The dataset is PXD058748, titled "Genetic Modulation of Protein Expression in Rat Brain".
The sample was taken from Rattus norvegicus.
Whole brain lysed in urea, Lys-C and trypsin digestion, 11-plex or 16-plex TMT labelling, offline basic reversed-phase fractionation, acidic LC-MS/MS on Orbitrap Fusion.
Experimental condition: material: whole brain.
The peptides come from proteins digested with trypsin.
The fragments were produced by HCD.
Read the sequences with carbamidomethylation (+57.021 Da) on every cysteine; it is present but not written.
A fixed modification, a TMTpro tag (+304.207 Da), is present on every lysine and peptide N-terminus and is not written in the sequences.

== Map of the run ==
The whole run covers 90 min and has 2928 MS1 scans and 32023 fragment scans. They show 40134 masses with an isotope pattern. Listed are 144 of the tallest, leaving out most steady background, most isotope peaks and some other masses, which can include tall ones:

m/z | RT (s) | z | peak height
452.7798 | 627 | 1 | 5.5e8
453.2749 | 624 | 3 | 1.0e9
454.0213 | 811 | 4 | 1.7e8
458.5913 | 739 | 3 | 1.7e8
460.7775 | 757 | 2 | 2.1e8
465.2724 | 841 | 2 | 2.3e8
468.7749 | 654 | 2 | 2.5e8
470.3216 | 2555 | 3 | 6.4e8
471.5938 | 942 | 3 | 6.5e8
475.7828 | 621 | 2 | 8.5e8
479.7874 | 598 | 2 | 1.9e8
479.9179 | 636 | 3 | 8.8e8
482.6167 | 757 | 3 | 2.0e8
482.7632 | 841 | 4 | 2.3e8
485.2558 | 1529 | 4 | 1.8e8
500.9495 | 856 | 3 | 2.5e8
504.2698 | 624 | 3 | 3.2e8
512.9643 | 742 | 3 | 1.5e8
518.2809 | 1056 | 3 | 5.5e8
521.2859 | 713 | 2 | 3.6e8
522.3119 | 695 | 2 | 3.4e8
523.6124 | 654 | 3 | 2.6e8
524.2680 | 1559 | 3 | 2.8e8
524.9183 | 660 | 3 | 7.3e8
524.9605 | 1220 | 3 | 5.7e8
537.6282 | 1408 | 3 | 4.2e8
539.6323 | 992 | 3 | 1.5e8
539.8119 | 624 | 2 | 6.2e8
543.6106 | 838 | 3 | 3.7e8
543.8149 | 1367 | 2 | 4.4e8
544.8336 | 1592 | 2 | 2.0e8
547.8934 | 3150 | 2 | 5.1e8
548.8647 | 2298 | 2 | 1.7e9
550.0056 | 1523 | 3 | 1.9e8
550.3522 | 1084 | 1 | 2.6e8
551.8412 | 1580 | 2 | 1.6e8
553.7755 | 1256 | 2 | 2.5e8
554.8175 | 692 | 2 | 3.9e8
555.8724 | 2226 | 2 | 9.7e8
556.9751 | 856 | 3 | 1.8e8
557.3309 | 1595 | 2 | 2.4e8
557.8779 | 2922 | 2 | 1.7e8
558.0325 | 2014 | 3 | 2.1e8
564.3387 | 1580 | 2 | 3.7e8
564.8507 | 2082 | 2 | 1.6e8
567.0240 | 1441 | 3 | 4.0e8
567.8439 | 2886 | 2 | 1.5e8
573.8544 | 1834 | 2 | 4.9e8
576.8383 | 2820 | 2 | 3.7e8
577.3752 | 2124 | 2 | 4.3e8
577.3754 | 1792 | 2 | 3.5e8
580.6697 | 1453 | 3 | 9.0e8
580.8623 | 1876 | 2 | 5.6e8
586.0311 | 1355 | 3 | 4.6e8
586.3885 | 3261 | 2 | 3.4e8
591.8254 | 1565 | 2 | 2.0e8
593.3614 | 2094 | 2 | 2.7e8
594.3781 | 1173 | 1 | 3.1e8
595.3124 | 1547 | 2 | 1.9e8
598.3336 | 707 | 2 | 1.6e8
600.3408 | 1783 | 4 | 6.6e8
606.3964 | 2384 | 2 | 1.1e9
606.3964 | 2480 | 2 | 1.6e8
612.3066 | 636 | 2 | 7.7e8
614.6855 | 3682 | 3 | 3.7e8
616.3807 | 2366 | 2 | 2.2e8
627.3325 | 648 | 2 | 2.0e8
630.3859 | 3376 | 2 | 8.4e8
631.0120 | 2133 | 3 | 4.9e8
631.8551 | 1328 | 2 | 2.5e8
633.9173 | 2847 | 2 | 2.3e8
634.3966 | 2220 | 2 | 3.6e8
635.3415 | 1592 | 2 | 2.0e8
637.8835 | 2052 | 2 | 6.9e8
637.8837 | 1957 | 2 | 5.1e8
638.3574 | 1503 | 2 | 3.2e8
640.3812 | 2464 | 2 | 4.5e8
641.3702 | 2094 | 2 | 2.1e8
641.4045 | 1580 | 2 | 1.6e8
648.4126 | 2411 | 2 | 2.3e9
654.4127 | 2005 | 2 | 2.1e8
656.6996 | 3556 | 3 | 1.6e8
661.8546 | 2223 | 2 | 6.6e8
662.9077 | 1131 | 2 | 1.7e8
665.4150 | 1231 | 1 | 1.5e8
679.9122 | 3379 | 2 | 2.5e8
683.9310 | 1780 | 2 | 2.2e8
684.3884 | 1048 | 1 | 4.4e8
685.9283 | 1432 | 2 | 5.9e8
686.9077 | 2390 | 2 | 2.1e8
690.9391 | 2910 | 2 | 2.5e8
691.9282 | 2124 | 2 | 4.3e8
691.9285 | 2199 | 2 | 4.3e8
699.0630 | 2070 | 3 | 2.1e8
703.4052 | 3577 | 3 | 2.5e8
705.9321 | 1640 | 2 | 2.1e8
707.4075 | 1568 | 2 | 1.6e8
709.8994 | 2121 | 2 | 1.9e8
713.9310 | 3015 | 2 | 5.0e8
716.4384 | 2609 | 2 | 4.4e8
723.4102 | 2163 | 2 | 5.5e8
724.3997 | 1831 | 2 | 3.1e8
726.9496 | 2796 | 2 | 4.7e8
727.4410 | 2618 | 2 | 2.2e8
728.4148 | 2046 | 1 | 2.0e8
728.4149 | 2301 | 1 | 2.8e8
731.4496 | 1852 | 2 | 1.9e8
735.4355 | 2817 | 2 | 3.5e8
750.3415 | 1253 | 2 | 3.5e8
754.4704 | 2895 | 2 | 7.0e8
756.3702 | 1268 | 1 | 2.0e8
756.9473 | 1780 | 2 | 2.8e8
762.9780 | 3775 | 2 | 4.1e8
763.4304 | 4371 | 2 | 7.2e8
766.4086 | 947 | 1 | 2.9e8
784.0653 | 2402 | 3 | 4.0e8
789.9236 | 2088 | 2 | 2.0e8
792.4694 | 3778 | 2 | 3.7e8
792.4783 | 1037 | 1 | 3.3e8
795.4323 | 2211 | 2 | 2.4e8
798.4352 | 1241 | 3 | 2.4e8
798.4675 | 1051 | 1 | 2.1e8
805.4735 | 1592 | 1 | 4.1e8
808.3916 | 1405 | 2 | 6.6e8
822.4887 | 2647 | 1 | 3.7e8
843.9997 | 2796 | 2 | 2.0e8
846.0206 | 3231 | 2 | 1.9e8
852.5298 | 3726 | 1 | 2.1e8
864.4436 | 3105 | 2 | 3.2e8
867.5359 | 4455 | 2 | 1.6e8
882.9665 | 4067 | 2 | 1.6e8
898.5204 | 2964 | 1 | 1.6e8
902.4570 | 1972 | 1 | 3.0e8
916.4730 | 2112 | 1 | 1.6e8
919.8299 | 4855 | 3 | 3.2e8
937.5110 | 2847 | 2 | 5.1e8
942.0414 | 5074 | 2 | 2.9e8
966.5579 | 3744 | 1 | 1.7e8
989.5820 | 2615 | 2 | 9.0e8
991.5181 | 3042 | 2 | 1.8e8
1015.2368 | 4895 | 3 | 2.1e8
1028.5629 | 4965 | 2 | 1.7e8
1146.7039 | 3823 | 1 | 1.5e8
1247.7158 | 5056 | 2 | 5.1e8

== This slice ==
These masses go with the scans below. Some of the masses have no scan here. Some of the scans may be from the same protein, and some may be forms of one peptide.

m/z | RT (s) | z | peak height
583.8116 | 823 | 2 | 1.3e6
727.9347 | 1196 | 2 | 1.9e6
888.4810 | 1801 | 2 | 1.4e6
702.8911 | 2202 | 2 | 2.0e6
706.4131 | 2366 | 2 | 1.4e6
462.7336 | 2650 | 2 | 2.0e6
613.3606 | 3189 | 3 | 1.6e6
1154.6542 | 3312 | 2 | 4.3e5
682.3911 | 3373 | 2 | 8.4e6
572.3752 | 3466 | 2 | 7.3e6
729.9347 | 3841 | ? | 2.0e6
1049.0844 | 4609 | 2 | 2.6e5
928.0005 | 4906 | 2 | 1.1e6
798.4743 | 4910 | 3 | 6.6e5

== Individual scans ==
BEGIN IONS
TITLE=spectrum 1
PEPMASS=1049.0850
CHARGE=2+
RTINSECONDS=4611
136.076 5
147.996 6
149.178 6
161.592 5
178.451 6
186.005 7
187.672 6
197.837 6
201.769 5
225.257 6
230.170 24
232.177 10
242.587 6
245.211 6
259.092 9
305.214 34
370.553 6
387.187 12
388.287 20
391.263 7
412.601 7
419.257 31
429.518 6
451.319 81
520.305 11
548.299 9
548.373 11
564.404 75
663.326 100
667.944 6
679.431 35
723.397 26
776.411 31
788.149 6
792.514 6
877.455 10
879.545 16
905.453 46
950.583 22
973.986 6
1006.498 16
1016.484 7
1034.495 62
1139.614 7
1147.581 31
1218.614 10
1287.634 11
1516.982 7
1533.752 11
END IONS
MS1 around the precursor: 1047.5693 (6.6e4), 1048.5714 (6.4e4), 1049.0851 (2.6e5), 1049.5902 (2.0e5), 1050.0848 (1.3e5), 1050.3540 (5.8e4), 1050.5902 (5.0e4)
Putative IDs:
1. NEDLEEIASIDLK (0.99)
Labelled peaks:
259.092: internal-EE
305.214: tag ion
387.187: internal-ASID
391.263: a1
419.257: b1
451.319: y1
520.305: a2
548.299: b2
564.404: y2
663.326: b3
679.431: y3
776.411: b4
792.514: y4
877.455: a5
879.545: y5
905.453: b5
950.583: y6
1006.498: a6
1016.484: b6-H2O
1034.495: b6
1147.581: b7
1218.614: b8
1287.634: b9-H2O
1533.752: b11

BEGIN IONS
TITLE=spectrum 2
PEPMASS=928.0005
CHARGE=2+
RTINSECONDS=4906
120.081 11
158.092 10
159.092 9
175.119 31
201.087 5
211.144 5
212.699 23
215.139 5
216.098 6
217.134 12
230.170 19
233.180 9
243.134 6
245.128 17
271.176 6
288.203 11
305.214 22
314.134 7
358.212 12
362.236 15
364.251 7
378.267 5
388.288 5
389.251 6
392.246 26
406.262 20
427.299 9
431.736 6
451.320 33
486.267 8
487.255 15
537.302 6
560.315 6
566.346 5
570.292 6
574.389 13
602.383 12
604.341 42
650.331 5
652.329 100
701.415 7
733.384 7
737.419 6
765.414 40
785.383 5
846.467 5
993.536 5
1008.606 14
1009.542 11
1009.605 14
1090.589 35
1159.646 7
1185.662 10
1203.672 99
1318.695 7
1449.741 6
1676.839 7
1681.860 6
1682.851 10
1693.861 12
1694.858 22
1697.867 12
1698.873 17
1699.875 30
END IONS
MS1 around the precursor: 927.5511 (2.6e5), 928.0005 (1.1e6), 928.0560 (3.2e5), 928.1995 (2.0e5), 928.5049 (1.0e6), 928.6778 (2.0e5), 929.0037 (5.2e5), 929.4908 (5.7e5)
Putative IDs:
1. TMDLPFLETNTLR (0.99)
Labelled peaks:
120.081: Imm-F
158.092: y1-NH3
175.119: y1
211.144: internal-LP
215.139: internal-TL
216.098: internal-TN
217.134: internal-PF-CO
243.134: internal-LE
245.128: internal-PF
271.176: y2-NH3
288.203: y2
305.214: tag ion
358.212: internal-LPF
378.267: a1
389.251: y3
406.262: b1
486.267: y4-NH3
487.255: internal-PFLE
537.302: b2
604.341: y5
652.329: b3
733.384: y6
737.419: a4
765.414: b4
846.467: y7
993.536: y8
1009.542: b6
1090.589: y9
1185.662: y10-H2O
1203.672: y10
1318.695: y11
1449.741: y12

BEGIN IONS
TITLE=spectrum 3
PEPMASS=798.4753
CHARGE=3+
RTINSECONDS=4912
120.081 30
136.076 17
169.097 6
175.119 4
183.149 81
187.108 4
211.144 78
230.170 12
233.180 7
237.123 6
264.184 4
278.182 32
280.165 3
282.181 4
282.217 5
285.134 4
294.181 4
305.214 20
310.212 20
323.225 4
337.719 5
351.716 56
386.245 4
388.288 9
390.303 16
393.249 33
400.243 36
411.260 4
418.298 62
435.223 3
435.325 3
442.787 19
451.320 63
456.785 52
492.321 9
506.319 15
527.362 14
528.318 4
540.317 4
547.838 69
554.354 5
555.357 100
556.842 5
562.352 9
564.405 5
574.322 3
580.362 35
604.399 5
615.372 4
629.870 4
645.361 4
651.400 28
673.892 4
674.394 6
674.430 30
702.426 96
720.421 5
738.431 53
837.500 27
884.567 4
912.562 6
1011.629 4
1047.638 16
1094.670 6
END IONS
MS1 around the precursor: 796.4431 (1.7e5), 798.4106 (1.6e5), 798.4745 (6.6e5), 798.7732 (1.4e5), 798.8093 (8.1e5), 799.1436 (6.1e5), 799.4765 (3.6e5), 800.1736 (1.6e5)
Putative IDs:
1. IHFPLVTYAPIVSAEK (0.99)
Labelled peaks:
120.081: Imm-F
136.076: Imm-Y
169.097: internal-AP
183.149: internal-PL-CO
187.108: internal-VS
211.144: internal-PL
278.182: b2^2+
282.181: internal-API
285.134: internal-HF
305.214: tag ion
310.212: internal-PLV
351.716: b3^2+
390.303: a1
400.243: b4^2+
411.260: internal-PLVT
418.298: b1
435.223: internal-VTYA
451.320: y1
456.785: b5^2+
506.319: b6^2+
527.362: a2
547.838: b7-H2O^2+
555.357: b2
556.842: b7^2+
562.352: y2-H2O
574.322: internal-PLVTY
580.362: y2
645.361: internal-PLVTYA
651.400: y3
673.892: b9^2+
674.394: b9^2+ M+1
674.430: a3
702.426: b3
720.421: y4-H2O
738.431: y4
837.500: y5
884.567: a5
912.562: b5
1011.629: b6
1047.638: y7
1094.670: b7-H2O

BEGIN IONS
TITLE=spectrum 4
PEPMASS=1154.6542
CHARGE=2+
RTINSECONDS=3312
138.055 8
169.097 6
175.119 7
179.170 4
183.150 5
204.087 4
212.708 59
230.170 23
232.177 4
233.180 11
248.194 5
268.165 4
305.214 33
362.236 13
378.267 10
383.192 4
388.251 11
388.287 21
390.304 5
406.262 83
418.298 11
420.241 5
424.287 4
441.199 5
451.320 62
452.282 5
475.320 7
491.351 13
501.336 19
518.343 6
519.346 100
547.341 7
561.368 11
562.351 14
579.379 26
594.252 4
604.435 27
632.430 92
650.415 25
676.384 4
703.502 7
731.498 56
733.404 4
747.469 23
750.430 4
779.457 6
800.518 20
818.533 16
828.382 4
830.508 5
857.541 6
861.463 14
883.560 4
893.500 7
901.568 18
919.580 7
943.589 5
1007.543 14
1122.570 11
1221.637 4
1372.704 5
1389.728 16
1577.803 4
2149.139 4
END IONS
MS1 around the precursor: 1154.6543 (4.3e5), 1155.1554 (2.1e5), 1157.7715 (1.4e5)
Putative IDs:
1. TLLVSTPAVDNNEAQK (0.99)
Labelled peaks:
169.097: internal-PA
268.165: internal-PAV
305.214: tag ion
378.267: a1
383.192: internal-PAVD
406.262: b1
451.320: y1
491.351: a2
501.336: b2-H2O
519.346: b2
561.368: y2-H2O
562.351: y2-NH3
579.379: y2
604.435: a3
632.430: b3
650.415: y3
703.502: a4
731.498: b4
779.457: y4
800.518: b5-H2O
818.533: b5
893.500: y5
901.568: b6-H2O
919.580: b6
1007.543: y6
1122.570: y7
1221.637: y8
1372.704: y10-NH3
1389.728: y10
1577.803: y12

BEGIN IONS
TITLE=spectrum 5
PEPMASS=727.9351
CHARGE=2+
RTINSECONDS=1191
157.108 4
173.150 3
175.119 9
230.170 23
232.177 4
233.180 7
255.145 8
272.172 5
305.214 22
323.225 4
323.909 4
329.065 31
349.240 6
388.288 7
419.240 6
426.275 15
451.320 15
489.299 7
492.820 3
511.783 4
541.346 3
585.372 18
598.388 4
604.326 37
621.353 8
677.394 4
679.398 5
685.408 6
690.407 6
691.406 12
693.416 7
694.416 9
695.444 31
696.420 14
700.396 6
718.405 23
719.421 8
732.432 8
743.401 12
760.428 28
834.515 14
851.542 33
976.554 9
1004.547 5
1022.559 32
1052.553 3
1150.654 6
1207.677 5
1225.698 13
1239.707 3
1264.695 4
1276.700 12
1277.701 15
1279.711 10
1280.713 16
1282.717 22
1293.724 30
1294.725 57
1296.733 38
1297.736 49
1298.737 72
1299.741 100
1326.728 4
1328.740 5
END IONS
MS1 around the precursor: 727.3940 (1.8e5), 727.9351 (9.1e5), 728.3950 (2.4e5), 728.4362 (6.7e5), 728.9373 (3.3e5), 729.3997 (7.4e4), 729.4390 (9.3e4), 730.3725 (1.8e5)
Putative IDs:
1. PSDRPFK (0.70)
Labelled peaks:
305.214: tag ion
426.275: y4^2+
451.320: y1
489.299: b2
598.388: y2
604.326: b3
695.444: y3
719.421: precursor-NH3^2+
732.432: a4
743.401: b4-NH3
760.428: b4
834.515: y4-NH3
851.542: y4
976.554: a6
1004.547: b6

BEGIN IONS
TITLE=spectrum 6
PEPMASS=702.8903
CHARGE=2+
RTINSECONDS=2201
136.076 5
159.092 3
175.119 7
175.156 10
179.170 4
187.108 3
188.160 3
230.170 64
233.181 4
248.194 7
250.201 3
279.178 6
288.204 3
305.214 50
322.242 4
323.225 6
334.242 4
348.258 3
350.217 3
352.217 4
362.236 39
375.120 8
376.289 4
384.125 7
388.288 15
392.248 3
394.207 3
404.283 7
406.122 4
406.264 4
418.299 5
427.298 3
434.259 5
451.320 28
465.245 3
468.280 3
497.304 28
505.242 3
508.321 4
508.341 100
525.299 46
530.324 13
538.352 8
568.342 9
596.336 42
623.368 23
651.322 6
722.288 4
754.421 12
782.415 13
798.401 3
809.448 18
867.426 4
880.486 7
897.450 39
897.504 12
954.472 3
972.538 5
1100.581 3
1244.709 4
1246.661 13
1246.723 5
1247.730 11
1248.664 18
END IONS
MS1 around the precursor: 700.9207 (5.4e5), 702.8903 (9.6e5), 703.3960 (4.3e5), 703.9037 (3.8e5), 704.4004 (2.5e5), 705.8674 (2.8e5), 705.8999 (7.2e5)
Putative IDs:
1. GYAWDGK (0.99)
Labelled peaks:
136.076: Imm-Y
159.092: Imm-W
305.214: tag ion
334.242: a1
362.236: b1
451.320: y1
497.304: a2
508.341: y2
525.299: b2
568.342: a3
596.336: b3
623.368: y3
754.421: a4
782.415: b4
809.448: y4
880.486: y5
897.450: b5
954.472: b6

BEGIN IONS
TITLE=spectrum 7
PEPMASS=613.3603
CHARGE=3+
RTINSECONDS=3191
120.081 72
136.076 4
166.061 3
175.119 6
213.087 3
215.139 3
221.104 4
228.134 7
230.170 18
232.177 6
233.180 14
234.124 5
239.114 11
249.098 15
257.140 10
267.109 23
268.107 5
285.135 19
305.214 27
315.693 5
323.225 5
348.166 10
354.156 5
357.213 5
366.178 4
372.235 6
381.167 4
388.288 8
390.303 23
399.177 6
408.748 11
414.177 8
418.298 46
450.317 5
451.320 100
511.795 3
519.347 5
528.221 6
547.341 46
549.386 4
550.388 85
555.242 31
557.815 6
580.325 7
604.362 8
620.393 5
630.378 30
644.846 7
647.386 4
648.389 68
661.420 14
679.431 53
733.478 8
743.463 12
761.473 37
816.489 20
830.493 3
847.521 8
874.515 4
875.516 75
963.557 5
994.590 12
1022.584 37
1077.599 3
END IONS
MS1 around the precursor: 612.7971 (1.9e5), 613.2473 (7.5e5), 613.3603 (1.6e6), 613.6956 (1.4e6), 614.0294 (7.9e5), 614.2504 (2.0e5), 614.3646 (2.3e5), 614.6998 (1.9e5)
Putative IDs:
1. IETINFHEVK (0.99)
Labelled peaks:
120.081: Imm-F
215.139: internal-TI
228.134: internal-IN
239.114: internal-HE-CO
249.098: internal-HE-H2O
257.140: internal-FH-CO
267.109: internal-HE
285.135: internal-FH
305.214: tag ion
348.166: internal-HEV-H2O
366.178: internal-HEV
390.303: a1
399.177: internal-NFH
408.748: y4^2+
414.177: internal-FHE
418.298: b1
451.320: y1
519.347: a2
528.221: internal-NFHE
547.341: b2
550.388: y2
580.325: b7^2+
620.393: a3
630.378: b3-H2O
644.846: b8^2+
648.389: b3
661.420: y3-H2O
679.431: y3
733.478: a4
743.463: b4-H2O
761.473: b4
816.489: y4
847.521: a5
875.516: b5
963.557: y5
994.590: a6
1022.584: b6
1077.599: y6

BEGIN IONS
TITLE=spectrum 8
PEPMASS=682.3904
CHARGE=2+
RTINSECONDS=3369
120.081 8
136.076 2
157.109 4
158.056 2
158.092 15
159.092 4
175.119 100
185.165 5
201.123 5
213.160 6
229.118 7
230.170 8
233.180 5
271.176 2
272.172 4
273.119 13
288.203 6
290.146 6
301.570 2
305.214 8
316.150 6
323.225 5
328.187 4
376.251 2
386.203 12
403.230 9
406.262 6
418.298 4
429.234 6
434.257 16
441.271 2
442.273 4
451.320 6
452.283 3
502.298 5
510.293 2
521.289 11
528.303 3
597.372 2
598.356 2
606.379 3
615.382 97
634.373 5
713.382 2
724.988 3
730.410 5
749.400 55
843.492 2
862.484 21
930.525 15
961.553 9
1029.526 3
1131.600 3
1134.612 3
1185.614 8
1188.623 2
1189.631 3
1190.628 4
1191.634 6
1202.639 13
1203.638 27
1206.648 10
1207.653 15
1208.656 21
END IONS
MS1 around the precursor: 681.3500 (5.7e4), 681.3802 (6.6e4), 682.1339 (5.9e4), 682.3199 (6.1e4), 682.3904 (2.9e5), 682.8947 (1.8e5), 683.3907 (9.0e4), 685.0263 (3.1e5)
Putative IDs:
1. ESIDLVLDR (0.99)
Labelled peaks:
157.109: y1-H2O
158.092: y1-NH3
175.119: y1
185.165: internal-LV-CO
201.123: internal-SI
213.160: internal-LV
229.118: internal-ID
273.119: y2-NH3
290.146: y2
305.214: tag ion
316.150: internal-SID
328.187: internal-DLV
386.203: y3-NH3
403.230: y3
406.262: a1
429.234: internal-SIDL
434.257: b1
441.271: internal-IDLV
502.298: y4
521.289: b2
597.372: y5-H2O
598.356: y5-NH3
606.379: a3
615.382: y5
634.373: b3
713.382: y6-NH3
730.410: y6
749.400: b4
843.492: y7
862.484: b5
930.525: y8
961.553: b6

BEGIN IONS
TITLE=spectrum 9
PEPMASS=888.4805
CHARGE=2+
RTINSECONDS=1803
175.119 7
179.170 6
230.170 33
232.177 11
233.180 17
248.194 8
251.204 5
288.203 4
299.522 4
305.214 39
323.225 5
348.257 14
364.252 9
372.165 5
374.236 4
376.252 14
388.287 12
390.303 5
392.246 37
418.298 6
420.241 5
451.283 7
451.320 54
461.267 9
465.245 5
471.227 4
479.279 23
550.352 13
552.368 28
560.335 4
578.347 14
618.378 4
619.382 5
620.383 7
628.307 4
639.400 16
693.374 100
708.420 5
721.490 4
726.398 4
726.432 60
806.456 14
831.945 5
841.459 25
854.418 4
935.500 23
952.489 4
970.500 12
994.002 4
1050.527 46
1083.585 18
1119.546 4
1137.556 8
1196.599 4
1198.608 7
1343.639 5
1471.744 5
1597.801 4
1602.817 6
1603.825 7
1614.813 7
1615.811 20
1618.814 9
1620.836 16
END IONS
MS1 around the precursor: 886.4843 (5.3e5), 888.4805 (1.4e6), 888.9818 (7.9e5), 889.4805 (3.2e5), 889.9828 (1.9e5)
Putative IDs:
1. SSVDLEDSSTK (0.99)
Labelled peaks:
305.214: tag ion
364.252: a1
392.246: b1
451.283: a2
451.320: y1
461.267: b2-H2O
479.279: b2
550.352: a3
552.368: y2
560.335: b3-H2O
578.347: b3
639.400: y3
693.374: b4
708.420: y4-H2O
726.432: y4
806.456: b5
841.459: y5
935.500: b6
952.489: y6-H2O
970.500: y6
1050.527: b7
1083.585: y7
1119.546: b8-H2O
1137.556: b8
1198.608: y8

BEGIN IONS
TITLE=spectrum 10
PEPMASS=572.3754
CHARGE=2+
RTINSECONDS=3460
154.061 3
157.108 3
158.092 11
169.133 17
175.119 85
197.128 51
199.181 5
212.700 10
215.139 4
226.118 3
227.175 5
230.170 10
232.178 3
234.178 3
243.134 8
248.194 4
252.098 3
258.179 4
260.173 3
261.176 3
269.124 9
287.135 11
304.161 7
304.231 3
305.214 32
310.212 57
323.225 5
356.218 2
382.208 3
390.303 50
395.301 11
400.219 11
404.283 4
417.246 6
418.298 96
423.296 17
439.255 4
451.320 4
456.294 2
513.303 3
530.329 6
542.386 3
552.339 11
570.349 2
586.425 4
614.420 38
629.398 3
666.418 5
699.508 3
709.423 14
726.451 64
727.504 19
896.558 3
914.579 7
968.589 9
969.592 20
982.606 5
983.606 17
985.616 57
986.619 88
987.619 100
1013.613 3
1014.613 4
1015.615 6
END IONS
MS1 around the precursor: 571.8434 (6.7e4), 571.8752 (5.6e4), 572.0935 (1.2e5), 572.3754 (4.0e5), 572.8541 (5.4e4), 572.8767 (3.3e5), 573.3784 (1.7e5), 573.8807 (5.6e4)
Putative IDs:
1. IPVIIER (0.99)
Labelled peaks:
157.108: y1-H2O
158.092: y1-NH3
169.133: internal-PV-CO
175.119: y1
197.128: internal-PV
199.181: internal-II-CO
215.139: internal-IE-CO
227.175: internal-II
243.134: internal-IE
287.135: y2-NH3
304.161: y2
305.214: tag ion
310.212: internal-PVI
356.218: internal-IIE
390.303: a1
400.219: y3-NH3
417.246: y3
418.298: b1
423.296: internal-PVII
513.303: y4-NH3
530.329: y4
552.339: internal-PVIIE
586.425: a3
614.420: b3
629.398: y5
699.508: a4
709.423: y6-NH3
726.451: y6
727.504: b4

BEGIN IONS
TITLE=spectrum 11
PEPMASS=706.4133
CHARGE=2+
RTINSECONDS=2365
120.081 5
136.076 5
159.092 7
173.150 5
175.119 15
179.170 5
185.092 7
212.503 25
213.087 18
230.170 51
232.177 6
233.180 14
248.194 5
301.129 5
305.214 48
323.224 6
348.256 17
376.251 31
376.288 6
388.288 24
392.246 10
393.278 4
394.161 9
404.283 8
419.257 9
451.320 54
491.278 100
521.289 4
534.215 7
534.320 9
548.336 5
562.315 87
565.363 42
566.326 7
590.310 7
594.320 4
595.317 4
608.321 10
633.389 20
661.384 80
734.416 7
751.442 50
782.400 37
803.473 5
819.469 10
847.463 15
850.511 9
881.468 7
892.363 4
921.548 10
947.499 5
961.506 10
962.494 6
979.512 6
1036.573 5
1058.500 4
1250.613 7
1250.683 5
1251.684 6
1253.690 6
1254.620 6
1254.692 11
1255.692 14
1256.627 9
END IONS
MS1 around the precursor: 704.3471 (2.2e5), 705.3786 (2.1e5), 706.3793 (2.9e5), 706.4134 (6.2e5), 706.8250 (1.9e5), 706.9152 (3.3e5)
Putative IDs:
1. ADAVWNK (0.99)
Labelled peaks:
159.092: Imm-W
301.129: internal-WN
305.214: tag ion
348.256: a1
376.251: b1
451.320: y1
491.278: b2
534.320: a3
548.336: y2-NH3
562.315: b3
565.363: y2
633.389: a4
661.384: b4
734.416: y3-NH3
751.442: y3
819.469: a5
847.463: b5
850.511: y4
921.548: y5
961.506: b6
1036.573: y6

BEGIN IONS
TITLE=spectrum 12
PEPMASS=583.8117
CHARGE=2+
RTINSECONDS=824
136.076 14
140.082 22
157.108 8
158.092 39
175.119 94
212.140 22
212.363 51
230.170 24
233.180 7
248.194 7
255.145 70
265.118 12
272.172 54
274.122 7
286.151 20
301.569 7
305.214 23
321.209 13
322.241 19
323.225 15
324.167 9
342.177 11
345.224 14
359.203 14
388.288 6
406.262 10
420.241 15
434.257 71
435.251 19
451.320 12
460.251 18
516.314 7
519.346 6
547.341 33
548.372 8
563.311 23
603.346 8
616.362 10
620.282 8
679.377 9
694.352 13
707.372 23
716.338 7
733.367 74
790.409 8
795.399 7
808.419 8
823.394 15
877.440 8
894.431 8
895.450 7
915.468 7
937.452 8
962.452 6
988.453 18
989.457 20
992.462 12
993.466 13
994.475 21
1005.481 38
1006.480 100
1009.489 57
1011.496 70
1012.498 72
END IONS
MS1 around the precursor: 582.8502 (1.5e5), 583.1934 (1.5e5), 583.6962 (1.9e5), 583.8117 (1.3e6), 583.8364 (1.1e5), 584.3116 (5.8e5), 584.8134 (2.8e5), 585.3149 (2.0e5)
Putative IDs:
1. ELCTSPR (0.99)
Labelled peaks:
157.108: y1-H2O
158.092: y1-NH3
175.119: y1
255.145: y2-NH3
272.172: y2
305.214: tag ion
342.177: y3-NH3
359.203: y3
406.262: a1
434.257: b1
460.251: y4
519.346: a2
547.341: b2
620.282: y5
679.377: a3
707.372: b3
716.338: y6-NH3
733.367: y6
790.409: b4-H2O
808.419: b4
877.440: b5-H2O
895.450: b5

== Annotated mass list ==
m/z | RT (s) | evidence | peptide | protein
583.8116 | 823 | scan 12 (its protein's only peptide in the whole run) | ELCTSPR | Cdr2l (rests on one peptide)
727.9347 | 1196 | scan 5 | PSDRPFK (uncertain) | Map1lc3a, if the peptide is right
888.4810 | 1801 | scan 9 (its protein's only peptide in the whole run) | SSVDLEDSSTK | Bod1l1 (rests on one peptide)
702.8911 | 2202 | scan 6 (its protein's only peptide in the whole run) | GYAWDGK | Gabra1 (rests on one peptide)
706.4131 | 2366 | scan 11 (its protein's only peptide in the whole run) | ADAVWNK | Lrpprc (rests on one peptide)
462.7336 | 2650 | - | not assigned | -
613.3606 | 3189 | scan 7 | IETINFHEVK | Cpsf3
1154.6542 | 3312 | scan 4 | TLLVSTPAVDNNEAQK | Rbm26
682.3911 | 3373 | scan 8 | ESIDLVLDR | Tuba8
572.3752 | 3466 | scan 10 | IPVIIER | Map1lc3a (or a close relative)
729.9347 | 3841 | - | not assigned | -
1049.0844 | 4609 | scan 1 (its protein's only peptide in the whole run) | NEDLEEIASIDLK | Igbp1 (rests on one peptide)
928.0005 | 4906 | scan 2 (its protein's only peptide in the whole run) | TMDLPFLETNTLR | Plcg1 (rests on one peptide)
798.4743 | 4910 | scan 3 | IHFPLVTYAPIVSAEK | Tuba8

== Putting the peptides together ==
- Scans 3 and 8: 2 peptides of Tubulin alpha-8 chain (Tuba8, Q6AY56). These scans cover residues 113-121 and 265-280 of its 449 residues.